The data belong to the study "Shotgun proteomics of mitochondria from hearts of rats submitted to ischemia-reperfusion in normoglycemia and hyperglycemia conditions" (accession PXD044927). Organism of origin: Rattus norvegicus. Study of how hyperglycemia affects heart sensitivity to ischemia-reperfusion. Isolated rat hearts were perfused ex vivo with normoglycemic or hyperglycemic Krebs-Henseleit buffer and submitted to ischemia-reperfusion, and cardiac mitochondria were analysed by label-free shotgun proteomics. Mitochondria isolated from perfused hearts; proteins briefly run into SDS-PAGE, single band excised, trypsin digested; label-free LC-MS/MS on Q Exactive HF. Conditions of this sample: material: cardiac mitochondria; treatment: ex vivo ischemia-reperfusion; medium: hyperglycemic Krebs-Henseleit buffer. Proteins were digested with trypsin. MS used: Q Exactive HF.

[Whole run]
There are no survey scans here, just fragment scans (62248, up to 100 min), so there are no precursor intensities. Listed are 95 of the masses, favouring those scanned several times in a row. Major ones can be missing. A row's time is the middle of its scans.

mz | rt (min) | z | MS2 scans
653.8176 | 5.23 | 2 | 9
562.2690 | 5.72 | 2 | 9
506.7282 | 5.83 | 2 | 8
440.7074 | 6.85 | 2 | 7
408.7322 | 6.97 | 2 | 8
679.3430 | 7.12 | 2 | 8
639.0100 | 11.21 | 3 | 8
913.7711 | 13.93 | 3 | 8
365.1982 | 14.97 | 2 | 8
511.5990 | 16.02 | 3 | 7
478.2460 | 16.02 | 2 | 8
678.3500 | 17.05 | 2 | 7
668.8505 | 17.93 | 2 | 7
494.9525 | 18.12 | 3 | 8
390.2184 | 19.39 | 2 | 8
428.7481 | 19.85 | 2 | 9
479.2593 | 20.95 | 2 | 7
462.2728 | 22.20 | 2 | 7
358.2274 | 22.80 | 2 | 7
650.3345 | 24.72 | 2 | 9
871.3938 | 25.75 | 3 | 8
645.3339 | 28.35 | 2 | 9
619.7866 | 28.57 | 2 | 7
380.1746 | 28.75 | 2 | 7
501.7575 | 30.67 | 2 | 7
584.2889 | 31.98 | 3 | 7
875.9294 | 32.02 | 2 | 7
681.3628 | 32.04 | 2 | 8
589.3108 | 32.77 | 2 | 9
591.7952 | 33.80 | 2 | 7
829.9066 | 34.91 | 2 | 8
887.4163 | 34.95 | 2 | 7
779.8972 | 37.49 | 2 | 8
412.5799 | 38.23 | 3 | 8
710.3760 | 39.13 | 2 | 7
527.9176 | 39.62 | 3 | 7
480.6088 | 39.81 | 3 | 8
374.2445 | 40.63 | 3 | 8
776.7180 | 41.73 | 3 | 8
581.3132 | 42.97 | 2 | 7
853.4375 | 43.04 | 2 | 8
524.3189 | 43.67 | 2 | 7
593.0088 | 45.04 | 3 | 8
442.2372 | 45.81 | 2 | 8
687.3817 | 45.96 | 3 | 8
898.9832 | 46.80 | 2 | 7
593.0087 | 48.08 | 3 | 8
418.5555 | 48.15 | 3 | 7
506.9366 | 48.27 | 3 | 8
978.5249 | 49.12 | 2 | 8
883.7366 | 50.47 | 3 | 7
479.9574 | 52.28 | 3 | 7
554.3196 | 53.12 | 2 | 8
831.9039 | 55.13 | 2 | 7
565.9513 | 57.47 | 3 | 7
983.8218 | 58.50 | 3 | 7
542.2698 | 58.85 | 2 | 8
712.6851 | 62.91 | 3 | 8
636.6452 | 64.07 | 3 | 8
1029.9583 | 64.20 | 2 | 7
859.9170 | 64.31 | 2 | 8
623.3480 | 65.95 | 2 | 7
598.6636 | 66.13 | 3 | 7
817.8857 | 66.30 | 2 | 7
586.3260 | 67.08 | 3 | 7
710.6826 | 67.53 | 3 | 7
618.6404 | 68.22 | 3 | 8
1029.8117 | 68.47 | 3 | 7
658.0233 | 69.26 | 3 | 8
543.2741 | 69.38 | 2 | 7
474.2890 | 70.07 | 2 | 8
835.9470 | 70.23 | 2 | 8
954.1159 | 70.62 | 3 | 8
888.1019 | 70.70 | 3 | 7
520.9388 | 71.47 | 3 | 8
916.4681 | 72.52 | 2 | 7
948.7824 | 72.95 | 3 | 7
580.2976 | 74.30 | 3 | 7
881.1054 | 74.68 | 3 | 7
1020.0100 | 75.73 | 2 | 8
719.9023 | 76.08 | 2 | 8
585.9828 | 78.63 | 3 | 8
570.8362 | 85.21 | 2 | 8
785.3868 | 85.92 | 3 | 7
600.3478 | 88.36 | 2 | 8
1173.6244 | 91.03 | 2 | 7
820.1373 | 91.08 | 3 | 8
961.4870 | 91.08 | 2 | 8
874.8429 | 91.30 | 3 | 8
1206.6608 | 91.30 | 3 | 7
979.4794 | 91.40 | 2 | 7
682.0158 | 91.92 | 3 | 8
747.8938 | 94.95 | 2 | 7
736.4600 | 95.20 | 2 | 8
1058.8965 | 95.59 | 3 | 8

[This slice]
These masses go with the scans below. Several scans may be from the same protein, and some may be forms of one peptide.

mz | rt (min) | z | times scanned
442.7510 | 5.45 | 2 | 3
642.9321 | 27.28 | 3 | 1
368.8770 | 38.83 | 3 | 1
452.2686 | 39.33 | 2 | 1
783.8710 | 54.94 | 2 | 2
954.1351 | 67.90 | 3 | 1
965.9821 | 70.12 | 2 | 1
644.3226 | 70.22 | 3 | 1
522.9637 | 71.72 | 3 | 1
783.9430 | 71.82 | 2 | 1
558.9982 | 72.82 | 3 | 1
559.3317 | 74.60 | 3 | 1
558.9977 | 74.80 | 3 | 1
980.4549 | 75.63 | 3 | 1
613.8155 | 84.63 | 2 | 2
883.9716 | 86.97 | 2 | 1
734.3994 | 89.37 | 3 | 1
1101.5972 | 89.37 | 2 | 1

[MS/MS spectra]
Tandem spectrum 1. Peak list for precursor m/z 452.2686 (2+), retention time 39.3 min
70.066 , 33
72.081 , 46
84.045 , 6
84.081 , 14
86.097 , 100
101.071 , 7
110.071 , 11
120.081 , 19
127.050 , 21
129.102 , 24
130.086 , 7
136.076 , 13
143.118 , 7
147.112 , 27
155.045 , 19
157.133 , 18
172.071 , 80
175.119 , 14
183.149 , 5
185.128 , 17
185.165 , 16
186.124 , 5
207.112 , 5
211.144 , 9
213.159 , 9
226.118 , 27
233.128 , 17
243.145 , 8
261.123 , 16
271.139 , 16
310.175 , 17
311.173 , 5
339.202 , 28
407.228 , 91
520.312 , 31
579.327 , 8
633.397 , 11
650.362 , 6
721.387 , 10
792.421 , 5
Suggested sequence: GNVIIPYK
Probability: 0.99
From: Sodium/calcium exchanger 1 (Slc8a1, Q01728)
Peaks accounted for: [(70.066, "immonium P"), (72.081, "immonium V"), (84.081, "immonium K-NH3"), (86.097, "immonium L/I"), (129.102, "y1-H2O"), (130.086, "y1-NH3"), (136.076, "immonium Y"), (147.112, "y1"), (155.045, "b2-NH3"), (172.071, "b2"), (183.149, "internal-IP-CO"), (185.165, "internal-VI-CO"), (211.144, "internal-IP"), (213.159, "internal-VI"), (233.128, "internal-PY-CO"), (243.145, "a3"), (261.123, "internal-PY"), (271.139, "b3"), (310.175, "y2"), (407.228, "y3"), (520.312, "y4"), (633.397, "y5")]

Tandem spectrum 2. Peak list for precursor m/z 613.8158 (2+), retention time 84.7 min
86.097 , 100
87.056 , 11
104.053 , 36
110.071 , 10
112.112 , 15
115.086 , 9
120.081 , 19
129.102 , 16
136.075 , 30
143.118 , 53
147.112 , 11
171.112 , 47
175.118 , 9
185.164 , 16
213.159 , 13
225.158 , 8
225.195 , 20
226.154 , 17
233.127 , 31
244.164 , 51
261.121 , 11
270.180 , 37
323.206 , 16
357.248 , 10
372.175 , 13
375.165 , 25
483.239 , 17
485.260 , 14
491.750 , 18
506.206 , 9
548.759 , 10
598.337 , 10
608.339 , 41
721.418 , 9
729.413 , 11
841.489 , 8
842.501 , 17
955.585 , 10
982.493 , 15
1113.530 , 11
Suggested sequence: INM(ox)MLANLYK
Probability: 0.90
Close rivals: INMM(ox)LANLYK, 0.05
Positional isomers that this scan does not fully resolve.
From: Anaphase promoting complex subunit 7 (Anapc7, D3ZIT4)
Fragments explained for the leading candidate: [(86.097, "immonium L/I"), (87.056, "immonium N"), (104.053, "immonium M"), (129.102, "y1-H2O"), (136.075, "immonium Y"), (147.112, "y1"), (375.165, "b3"), (506.206, "b4"), (548.759, "y9-NH3^2"), (608.339, "y5"), (721.418, "y6"), (1113.530, "y9")]

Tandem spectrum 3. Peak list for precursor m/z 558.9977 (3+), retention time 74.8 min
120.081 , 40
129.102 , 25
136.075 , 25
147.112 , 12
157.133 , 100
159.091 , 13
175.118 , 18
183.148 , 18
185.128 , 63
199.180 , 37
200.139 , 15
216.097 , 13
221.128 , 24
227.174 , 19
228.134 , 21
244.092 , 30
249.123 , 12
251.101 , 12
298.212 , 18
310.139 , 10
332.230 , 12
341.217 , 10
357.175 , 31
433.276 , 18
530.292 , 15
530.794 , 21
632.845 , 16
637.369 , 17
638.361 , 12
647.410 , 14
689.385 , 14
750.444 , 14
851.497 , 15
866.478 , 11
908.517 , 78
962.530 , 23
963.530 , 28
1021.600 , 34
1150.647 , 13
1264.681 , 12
Suggested sequence: ALLLNELGGFTLTGKK
Probability: 0.99
From: a variant or close relative of Sodium/calcium exchanger 1 (Slc8a1, Q01728)
Peaks accounted for: [(120.081, "immonium F"), (129.102, "y1-H2O"), (147.112, "y1"), (157.133, "a2"), (185.128, "b2"), (199.180, "internal-LL-CO"), (200.139, "internal-LN-CO"), (216.097, "internal-NE-CO"), (221.128, "internal-FT-CO"), (227.174, "internal-LL"), (228.134, "internal-LN"), (244.092, "internal-NE"), (249.123, "internal-FT"), (298.212, "b3"), (332.230, "y3"), (341.217, "internal-LLN"), (357.175, "internal-LNE"), (433.276, "y4"), (632.845, "y12^2"), (647.410, "y6"), (689.385, "y13^2"), (750.444, "b7-NH3"), (851.497, "y8"), (908.517, "y9"), (1021.600, "y10"), (1150.647, "y11"), (1264.681, "y12")]

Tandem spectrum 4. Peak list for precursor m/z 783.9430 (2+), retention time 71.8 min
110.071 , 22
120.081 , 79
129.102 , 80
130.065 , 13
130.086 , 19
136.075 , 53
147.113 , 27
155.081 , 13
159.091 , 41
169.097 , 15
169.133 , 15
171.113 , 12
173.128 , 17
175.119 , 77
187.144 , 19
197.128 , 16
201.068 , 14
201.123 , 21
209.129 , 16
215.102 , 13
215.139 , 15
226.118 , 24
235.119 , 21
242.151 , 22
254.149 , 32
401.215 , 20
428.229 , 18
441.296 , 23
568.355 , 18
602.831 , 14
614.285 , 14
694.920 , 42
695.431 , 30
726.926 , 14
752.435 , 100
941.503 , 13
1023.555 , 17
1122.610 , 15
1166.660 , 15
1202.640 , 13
Suggested sequence: GALWVLEQLRPER
Probability: 0.90
From: Endonuclease (Endog, A6JTV7)
Peaks accounted for: [(159.091, "immonium W"), (175.119, "y1"), (242.151, "b3"), (401.215, "y3"), (428.229, "b4"), (1023.555, "y8-NH3"), (1166.660, "b10")]

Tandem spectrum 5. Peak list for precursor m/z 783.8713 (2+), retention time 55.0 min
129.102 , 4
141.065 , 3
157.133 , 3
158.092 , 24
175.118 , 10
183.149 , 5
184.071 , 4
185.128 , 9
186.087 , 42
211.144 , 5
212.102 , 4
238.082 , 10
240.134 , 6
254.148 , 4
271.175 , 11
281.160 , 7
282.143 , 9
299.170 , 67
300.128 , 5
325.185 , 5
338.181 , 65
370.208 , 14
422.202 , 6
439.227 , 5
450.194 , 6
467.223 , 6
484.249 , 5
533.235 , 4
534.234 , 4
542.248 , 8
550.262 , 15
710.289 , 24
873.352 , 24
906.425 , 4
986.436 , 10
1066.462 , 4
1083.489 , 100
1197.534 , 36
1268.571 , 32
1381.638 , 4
Suggested sequence: NALANQ(deam)SDC(nem)VLHR
Probability: 0.60
Close rivals: something unlisted, 0.40
From: Anaphase promoting complex subunit 7 (Anapc7, D3ZIT4), if the peptide is right
Peaks accounted for: [(157.133, "internal-AL-CO"), (158.092, "a2"), (175.118, "y1"), (185.128, "internal-AL"), (186.087, "b2"), (271.175, "a3"), (281.160, "b3-H2O"), (282.143, "b3-NH3"), (299.170, "b3"), (370.208, "b4"), (467.223, "b5-NH3"), (484.249, "b5"), (533.235, "y8-H2O^2"), (542.248, "y8^2"), (1066.462, "y8-NH3"), (1083.489, "y8"), (1197.534, "y9"), (1268.571, "y10"), (1381.638, "y11")]

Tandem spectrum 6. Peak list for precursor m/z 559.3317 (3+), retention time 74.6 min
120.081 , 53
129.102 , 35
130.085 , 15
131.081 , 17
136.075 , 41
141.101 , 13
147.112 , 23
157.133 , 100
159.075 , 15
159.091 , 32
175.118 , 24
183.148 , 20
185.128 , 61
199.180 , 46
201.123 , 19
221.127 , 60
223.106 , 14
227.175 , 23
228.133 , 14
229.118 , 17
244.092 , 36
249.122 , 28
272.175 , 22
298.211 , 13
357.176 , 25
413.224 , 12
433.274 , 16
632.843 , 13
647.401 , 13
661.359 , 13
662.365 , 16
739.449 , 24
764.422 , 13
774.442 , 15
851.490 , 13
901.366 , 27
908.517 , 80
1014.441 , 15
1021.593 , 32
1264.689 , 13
Suggested sequence: ALLLNELGGFTLTGKK with an M+1 precursor
Probability: 0.99
From: a variant or close relative of Sodium/calcium exchanger 1 (Slc8a1, Q01728)
Peaks accounted for: [(120.081, "immonium F"), (129.102, "y1-H2O"), (130.085, "y1-NH3"), (131.081, "internal-TG-CO"), (147.112, "y1"), (157.133, "a2"), (159.075, "internal-TG"), (185.128, "b2"), (199.180, "internal-LL-CO"), (221.127, "internal-FT-CO"), (227.175, "internal-LL"), (228.133, "internal-LN"), (244.092, "internal-NE"), (249.122, "internal-FT"), (298.211, "b3"), (357.176, "internal-LNE"), (433.274, "y4"), (632.843, "y12^2"), (647.401, "y6"), (851.490, "y8"), (908.517, "y9"), (1021.593, "y10"), (1264.689, "y12")]

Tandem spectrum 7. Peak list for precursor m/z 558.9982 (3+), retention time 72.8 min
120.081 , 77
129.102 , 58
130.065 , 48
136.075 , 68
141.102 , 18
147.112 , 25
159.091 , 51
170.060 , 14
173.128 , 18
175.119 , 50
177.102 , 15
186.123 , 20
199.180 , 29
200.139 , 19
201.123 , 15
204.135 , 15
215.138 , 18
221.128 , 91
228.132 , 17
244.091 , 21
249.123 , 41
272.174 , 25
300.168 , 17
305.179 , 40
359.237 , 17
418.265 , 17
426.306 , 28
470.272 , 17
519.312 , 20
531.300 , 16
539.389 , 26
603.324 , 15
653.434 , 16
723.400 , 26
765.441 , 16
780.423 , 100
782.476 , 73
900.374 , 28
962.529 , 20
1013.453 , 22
Suggested sequence: KALLLNELGGFTLTGK
Probability: 0.99
From: a variant or close relative of Sodium/calcium exchanger 1 (Slc8a1, Q01728)
Peaks accounted for: [(120.081, "immonium F"), (129.102, "y1-H2O"), (147.112, "y1"), (186.123, "y2-H2O"), (200.139, "b2"), (201.123, "y4-NH3^2"), (204.135, "y2"), (215.138, "internal-TL"), (221.128, "internal-FT-CO"), (228.132, "internal-LN"), (244.091, "internal-NE"), (249.123, "internal-FT"), (305.179, "y3"), (418.265, "y4"), (426.306, "b4"), (519.312, "y5"), (539.389, "b5"), (653.434, "b6"), (723.400, "y7"), (765.441, "b7-NH3"), (780.423, "y8"), (782.476, "b7")]

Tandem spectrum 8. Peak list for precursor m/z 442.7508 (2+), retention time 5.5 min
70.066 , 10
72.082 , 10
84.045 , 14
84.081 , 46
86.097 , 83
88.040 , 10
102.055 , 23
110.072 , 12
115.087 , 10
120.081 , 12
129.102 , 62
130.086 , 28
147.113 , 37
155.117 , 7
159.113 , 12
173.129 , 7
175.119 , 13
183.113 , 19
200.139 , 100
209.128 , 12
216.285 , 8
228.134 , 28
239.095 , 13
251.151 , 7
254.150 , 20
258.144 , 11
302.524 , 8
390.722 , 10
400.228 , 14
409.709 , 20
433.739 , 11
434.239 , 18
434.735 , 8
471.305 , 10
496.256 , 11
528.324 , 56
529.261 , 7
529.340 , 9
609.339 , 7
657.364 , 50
Suggested sequence: NLEGPARK
Probability: 0.98
From: Solute carrier family 2, facilitated glucose transporter member 4 (Slc2a4, P19357)
Peaks accounted for: [(70.066, "immonium P"), (84.045, "immonium E-H2O"), (84.081, "immonium K-NH3"), (86.097, "immonium L/I"), (102.055, "immonium E"), (129.102, "y1-H2O"), (130.086, "y1-NH3"), (147.113, "y1"), (200.139, "a2"), (228.134, "b2"), (434.239, "precursor-NH3^2"), (471.305, "y4"), (528.324, "y5"), (657.364, "y6")]

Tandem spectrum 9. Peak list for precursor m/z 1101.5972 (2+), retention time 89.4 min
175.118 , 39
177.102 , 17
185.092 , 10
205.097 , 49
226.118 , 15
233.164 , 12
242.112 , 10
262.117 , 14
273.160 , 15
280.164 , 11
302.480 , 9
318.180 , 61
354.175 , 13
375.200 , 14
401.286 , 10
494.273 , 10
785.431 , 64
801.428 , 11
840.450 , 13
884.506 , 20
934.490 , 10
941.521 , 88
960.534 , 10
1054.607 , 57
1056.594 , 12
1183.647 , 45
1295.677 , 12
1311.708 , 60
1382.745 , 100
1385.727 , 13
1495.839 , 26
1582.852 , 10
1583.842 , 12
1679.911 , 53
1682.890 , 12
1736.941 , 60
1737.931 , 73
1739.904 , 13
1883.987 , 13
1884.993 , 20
Suggested sequence: GFLFGPSLAQELGVGC(nem)VLIR with an M+1 precursor
Probability: 0.99
From: Adenine phosphoribosyltransferase (Aprt, P36972)
Peaks accounted for: [(175.118, "y1"), (177.102, "a2"), (185.092, "internal-PS"), (205.097, "b2"), (242.112, "internal-GPS"), (318.180, "b3"), (401.286, "y3"), (785.431, "y6"), (801.428, "b8-H2O"), (840.450, "y15^2"), (884.506, "y7"), (941.521, "y8"), (1054.607, "y9"), (1183.647, "y10"), (1311.708, "y11"), (1382.745, "y12"), (1495.839, "y13"), (1582.852, "y14"), (1679.911, "y15"), (1736.941, "y16"), (1737.931, "y16 M+1"), (1883.987, "y17"), (1884.993, "y17 M+1")]

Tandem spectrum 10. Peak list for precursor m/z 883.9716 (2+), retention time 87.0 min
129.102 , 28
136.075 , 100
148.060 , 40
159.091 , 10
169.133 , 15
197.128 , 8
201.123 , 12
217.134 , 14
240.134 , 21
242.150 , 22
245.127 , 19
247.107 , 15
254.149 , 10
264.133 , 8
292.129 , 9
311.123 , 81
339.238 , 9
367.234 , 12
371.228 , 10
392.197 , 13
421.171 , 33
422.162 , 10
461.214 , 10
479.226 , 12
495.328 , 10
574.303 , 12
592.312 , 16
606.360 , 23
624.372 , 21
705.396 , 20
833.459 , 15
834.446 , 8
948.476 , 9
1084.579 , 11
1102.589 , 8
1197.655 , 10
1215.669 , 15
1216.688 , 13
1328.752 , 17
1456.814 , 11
Suggested sequence: EKLGPVPFFSLLQYE
Probability: 0.99
From: Adenine phosphoribosyltransferase (Aprt, P36972)
Peaks accounted for: [(136.075, "immonium Y"), (148.060, "y1"), (169.133, "internal-PV-CO"), (197.128, "internal-PV"), (201.123, "internal-SL"), (217.134, "internal-PF-CO"), (240.134, "b2-H2O"), (242.150, "internal-LQ"), (245.127, "internal-PF"), (254.149, "internal-GPV"), (264.133, "internal-QY-CO"), (292.129, "internal-QY"), (311.123, "y2"), (367.234, "internal-LGPV"), (371.228, "b3"), (392.197, "internal-PFF"), (421.171, "y3-H2O"), (479.226, "internal-PFFS"), (592.312, "internal-PFFSL"), (606.360, "b6-H2O"), (624.372, "b6"), (705.396, "internal-PFFSLL"), (1084.579, "b10-H2O"), (1102.589, "b10"), (1197.655, "b11-H2O"), (1215.669, "b11"), (1328.752, "b12"), (1456.814, "b13")]

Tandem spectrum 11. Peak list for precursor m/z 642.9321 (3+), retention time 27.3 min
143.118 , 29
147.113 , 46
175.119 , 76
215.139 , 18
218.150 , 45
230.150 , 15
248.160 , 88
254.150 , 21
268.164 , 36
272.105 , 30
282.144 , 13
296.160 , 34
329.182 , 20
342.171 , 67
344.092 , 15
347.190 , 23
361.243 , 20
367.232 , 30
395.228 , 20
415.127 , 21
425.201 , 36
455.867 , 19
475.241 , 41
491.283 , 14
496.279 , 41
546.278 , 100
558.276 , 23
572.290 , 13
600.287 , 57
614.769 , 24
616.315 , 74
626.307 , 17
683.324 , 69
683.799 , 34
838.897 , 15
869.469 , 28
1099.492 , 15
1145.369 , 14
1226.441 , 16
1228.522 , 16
Suggested sequence: AC(nem)DFHEDDSVHAYHR
Probability: 0.99
From: Endonuclease (Endog, A6JTV7)
Peaks accounted for: [(175.119, "y1"), (272.105, "a2"), (342.171, "y5^2"), (415.127, "b3"), (475.241, "y3"), (546.278, "y4"), (614.769, "y10^2"), (1099.492, "y9"), (1145.369, "b9"), (1226.441, "b10-H2O"), (1228.522, "y10")]

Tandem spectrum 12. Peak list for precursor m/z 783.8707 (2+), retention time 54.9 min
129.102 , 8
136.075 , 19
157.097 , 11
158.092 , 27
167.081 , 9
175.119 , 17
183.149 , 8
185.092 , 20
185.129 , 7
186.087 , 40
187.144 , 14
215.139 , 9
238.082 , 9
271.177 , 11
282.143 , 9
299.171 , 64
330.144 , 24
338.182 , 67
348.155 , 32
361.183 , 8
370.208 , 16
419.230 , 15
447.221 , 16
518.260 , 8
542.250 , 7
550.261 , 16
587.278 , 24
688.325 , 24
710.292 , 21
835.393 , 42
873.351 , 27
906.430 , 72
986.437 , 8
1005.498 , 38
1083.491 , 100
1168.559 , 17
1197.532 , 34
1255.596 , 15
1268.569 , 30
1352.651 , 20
Suggested sequence: NALANQ(deam)SDC(nem)VLHR
Probability: 0.75
Close rivals: something unlisted, 0.25
From: Anaphase promoting complex subunit 7 (Anapc7, D3ZIT4), if the peptide is right
Peaks accounted for: [(158.092, "a2"), (175.119, "y1"), (186.087, "b2"), (271.177, "a3"), (282.143, "b3-NH3"), (299.171, "b3"), (370.208, "b4"), (542.250, "y8^2"), (1083.491, "y8"), (1197.532, "y9"), (1268.569, "y10")]

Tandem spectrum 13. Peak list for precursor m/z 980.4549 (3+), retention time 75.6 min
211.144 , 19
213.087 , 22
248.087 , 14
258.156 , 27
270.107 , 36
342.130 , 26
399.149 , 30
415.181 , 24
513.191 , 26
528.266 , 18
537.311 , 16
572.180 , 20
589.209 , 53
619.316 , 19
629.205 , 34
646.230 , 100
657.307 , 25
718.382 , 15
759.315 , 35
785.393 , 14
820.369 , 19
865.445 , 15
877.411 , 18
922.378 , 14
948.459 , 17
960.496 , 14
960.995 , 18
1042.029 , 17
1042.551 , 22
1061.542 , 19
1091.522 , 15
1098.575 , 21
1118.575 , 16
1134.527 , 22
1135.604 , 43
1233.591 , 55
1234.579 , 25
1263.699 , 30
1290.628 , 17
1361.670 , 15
Suggested sequence: RTPS(ph)LLEQEVKPSTELEYLGPDEND
Probability: 0.75
Close rivals: RT(ph)PSLLEQEVKPSTELEYLGPDEND, 0.10; something unlisted, 0.15
Positional isomers that this scan does not fully resolve.
From: Solute carrier family 2, facilitated glucose transporter member 4 (Slc2a4, P19357)
Fragments explained for the leading candidate: [(213.087, "internal-PD"), (248.087, "y2"), (258.156, "b2"), (270.107, "internal-GPD"), (342.130, "internal-PDE"), (399.149, "internal-GPDE"), (415.181, "internal-PSTE"), (528.266, "internal-PSTEL"), (537.311, "b5-H3PO4"), (572.180, "y5-NH3"), (589.209, "y5"), (629.205, "y6-NH3"), (646.230, "y6"), (657.307, "internal-PSTELE"), (759.315, "y7"), (877.411, "b7"), (922.378, "y8"), (960.496, "b17-H3PO4^2"), (960.995, "b17-H3PO4^2 M+1"), (1042.029, "b18-H3PO4^2"), (1098.575, "b19-H3PO4^2"), (1134.527, "b9"), (1135.604, "b10-H3PO4"), (1233.591, "b10"), (1263.699, "b11-H3PO4"), (1361.670, "b11")]

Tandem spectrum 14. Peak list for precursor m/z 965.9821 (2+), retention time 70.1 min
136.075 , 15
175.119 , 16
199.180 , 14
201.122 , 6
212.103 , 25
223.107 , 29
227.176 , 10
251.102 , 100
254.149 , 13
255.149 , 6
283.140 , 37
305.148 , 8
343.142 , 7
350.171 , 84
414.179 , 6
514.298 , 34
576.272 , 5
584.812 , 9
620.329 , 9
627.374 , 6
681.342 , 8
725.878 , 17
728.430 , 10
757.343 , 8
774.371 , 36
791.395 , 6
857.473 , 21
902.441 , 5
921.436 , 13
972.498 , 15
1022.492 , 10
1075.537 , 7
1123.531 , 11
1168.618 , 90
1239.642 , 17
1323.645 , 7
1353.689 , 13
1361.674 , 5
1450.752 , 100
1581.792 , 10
Suggested sequence: SYVMPNAPVDETLPLER
Probability: 0.99
From: Endonuclease (Endog, A6JTV7)
Peaks accounted for: [(136.075, "immonium Y"), (175.119, "y1"), (212.103, "internal-PN"), (223.107, "a2"), (251.102, "b2"), (283.140, "internal-PNA"), (343.142, "internal-MPN"), (350.171, "b3"), (414.179, "internal-MPNA"), (514.298, "y4"), (584.812, "y10^2"), (620.329, "y11^2"), (627.374, "y5"), (725.878, "y13^2"), (728.430, "y6"), (791.395, "y14^2"), (857.473, "y7"), (972.498, "y8"), (1168.618, "y10"), (1239.642, "y11"), (1353.689, "y12"), (1450.752, "y13"), (1581.792, "y14")]

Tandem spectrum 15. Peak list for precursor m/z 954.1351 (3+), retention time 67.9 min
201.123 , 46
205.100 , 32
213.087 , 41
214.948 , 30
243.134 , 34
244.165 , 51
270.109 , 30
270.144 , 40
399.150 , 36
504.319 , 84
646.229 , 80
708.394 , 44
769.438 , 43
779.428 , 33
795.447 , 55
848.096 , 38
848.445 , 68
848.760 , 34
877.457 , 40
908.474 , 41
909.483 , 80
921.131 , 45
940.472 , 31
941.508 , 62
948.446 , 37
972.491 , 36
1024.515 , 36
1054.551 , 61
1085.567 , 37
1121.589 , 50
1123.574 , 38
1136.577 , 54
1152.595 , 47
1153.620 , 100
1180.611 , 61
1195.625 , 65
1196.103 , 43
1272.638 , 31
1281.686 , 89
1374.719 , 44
Suggested sequence: RTPSLLEQEVKPSTELEYLGPDEND with an M+1 precursor
Probability: 0.55
Close rivals: something unlisted, 0.45
From: Solute carrier family 2, facilitated glucose transporter member 4 (Slc2a4, P19357), if the peptide is right
Peaks accounted for: [(270.109, "internal-GPD"), (399.150, "internal-GPDE"), (646.229, "y6"), (779.428, "b7-H2O"), (848.445, "b15^2"), (908.474, "b8-NH3"), (909.483, "b8-NH3 M+1"), (1054.551, "b9"), (1136.577, "b10-NH3"), (1153.620, "b10")]

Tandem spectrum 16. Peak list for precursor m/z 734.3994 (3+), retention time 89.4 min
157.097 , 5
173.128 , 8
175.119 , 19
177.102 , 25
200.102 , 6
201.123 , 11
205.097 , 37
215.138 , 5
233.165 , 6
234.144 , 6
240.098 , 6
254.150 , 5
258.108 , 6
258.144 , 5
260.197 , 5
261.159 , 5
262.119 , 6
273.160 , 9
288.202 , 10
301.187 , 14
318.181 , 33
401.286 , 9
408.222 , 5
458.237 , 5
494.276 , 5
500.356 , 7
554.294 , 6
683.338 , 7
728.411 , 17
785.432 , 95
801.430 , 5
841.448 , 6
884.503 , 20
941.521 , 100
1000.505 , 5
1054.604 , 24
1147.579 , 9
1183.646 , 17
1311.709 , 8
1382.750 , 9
Suggested sequence: GFLFGPSLAQELGVGC(nem)VLIR
Probability: 0.99
From: Adenine phosphoribosyltransferase (Aprt, P36972)
Peaks accounted for: [(157.097, "internal-GV"), (173.128, "internal-SL-CO"), (175.119, "y1"), (177.102, "a2"), (200.102, "internal-AQ"), (201.123, "internal-SL"), (205.097, "b2"), (233.165, "internal-FL-CO"), (240.098, "internal-QE-H2O"), (258.108, "internal-QE"), (261.159, "internal-FL"), (288.202, "y2"), (318.181, "b3"), (401.286, "y3"), (500.356, "y4"), (728.411, "y5"), (785.432, "y6"), (801.430, "b8-H2O"), (884.503, "y7"), (941.521, "y8"), (1054.604, "y9"), (1147.579, "b11"), (1183.646, "y10"), (1311.709, "y11"), (1382.750, "y12")]

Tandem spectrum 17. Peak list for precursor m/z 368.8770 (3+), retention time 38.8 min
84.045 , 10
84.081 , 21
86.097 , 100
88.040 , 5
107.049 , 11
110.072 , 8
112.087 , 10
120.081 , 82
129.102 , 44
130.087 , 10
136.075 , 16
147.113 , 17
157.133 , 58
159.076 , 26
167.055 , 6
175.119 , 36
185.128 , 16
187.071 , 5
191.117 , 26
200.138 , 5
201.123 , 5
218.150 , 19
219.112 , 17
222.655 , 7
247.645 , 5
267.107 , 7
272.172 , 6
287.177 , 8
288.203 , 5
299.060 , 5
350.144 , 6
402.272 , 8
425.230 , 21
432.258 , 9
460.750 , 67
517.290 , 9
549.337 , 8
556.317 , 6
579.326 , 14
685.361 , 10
Suggested sequence: ALAFEELRR
Probability: 0.99
From: Eukaryotic translation initiation factor 4 gamma 1 (Eif4g1, D3ZU13)
Peaks accounted for: [(84.045, "immonium E-H2O"), (86.097, "immonium L/I"), (112.087, "immonium R-NH3"), (120.081, "immonium F"), (157.133, "a2"), (175.119, "y1"), (185.128, "b2"), (191.117, "internal-AF-CO"), (219.112, "internal-AF"), (222.655, "y3^2"), (287.177, "y4^2"), (425.230, "y6^2"), (460.750, "y7^2"), (517.290, "y8^2"), (556.317, "y4-NH3"), (685.361, "y5-NH3")]

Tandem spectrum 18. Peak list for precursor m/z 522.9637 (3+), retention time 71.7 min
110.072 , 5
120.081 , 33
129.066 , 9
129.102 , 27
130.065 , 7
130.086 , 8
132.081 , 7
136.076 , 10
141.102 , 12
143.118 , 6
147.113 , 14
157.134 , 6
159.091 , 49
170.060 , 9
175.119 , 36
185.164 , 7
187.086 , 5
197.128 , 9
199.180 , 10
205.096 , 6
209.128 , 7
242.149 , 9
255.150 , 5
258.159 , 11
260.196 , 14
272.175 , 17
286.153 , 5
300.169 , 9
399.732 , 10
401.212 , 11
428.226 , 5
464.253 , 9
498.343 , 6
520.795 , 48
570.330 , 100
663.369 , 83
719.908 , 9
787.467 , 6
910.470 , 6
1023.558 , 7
The same neutral mass as scan 4, in a different charge state and at about the same time. The peaks in common include that scan's b3, b4, y1 and y3.
Suggested sequence: GALWVLEQLRPER
Probability: 0.99
From: Endonuclease (Endog, A6JTV7)
Peaks accounted for: [(129.066, "b2"), (159.091, "immonium W"), (175.119, "y1"), (242.149, "b3"), (272.175, "internal-LW-CO"), (286.153, "y2-H2O"), (300.169, "internal-LW"), (399.732, "y6^2"), (401.212, "y3"), (428.226, "b4"), (464.253, "y7^2"), (520.795, "y8^2"), (570.330, "y9^2"), (663.369, "y10^2"), (719.908, "y11^2"), (910.470, "y7-NH3"), (1023.558, "y8-NH3")]

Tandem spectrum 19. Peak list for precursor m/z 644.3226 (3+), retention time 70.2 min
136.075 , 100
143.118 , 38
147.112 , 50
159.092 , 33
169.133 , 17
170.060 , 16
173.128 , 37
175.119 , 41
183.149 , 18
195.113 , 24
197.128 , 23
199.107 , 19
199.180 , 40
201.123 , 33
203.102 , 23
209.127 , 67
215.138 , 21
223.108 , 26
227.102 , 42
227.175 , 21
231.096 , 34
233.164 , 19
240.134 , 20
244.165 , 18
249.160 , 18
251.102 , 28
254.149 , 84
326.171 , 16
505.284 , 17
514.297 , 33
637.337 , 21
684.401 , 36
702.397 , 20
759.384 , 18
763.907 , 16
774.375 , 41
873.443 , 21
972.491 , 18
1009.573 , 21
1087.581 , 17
Same neutral mass as scan 14, in a different charge state and at about the same time. Recurring here: scan 14's b2, y1, y4 and y8.
Suggested sequence: SYVMPNAPVDETLPLER
Probability: 0.90
From: Endonuclease (Endog, A6JTV7)
Peaks accounted for: [(136.075, "immonium Y"), (175.119, "y1"), (209.127, "y3^2"), (223.108, "a2"), (251.102, "b2"), (514.297, "y4"), (972.491, "y8")]

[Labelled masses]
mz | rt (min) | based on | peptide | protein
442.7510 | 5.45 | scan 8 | NLEGPARK | Slc2a4
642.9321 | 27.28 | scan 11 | AC(nem)DFHEDDSVHAYHR | Endog
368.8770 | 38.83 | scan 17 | ALAFEELRR | Eif4g1
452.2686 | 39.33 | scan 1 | GNVIIPYK | Slc8a1
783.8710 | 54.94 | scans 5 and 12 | NALANQ(deam)SDC(nem)VLHR (uncertain) | Anapc7, if the peptide is right
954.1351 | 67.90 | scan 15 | RTPSLLEQEVKPSTELEYLGPDEND with an M+1 precursor (uncertain) | Slc2a4, if the peptide is right
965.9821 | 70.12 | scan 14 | SYVMPNAPVDETLPLER | Endog
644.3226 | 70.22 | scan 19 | SYVMPNAPVDETLPLER | Endog
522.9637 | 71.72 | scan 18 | GALWVLEQLRPER | Endog
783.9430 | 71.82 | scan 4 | GALWVLEQLRPER | Endog
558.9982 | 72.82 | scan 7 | KALLLNELGGFTLTGK | a variant or close relative of Slc8a1
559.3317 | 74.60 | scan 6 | ALLLNELGGFTLTGKK with an M+1 precursor | a variant or close relative of Slc8a1
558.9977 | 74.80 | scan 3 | ALLLNELGGFTLTGKK | a variant or close relative of Slc8a1
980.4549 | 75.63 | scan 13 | RTPS(ph)LLEQEVKPSTELEYLGPDEND (site uncertain) | Slc2a4
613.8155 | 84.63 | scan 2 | INM(ox)MLANLYK (site uncertain) | Anapc7
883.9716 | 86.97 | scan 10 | EKLGPVPFFSLLQYE | Aprt
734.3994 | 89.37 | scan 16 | GFLFGPSLAQELGVGC(nem)VLIR | Aprt
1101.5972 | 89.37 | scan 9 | GFLFGPSLAQELGVGC(nem)VLIR with an M+1 precursor | Aprt

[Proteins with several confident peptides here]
- Scans 1, 3, 6 and 7: 3 peptides of Sodium/calcium exchanger 1 (Slc8a1, Q01728) or of its close relatives.
- Scans 4, 11, 14, 18 and 19: 3 peptides of Endonuclease (Endog, A6JTV7). These scans cover residues 88-100, 109-123 and 243-259 of its 294 residues.
- Scans 8 and 13: 2 peptides of Solute carrier family 2, facilitated glucose transporter member 4 (Slc2a4, P19357). These scans cover residues 235-242 and 485-509 of its 509 residues. Scan 15 may belong here too.
- Scans 9, 10 and 16: 2 peptides of Adenine phosphoribosyltransferase (Aprt, P36972). These scans cover residues 68-87 and 166-180 of its 180 residues.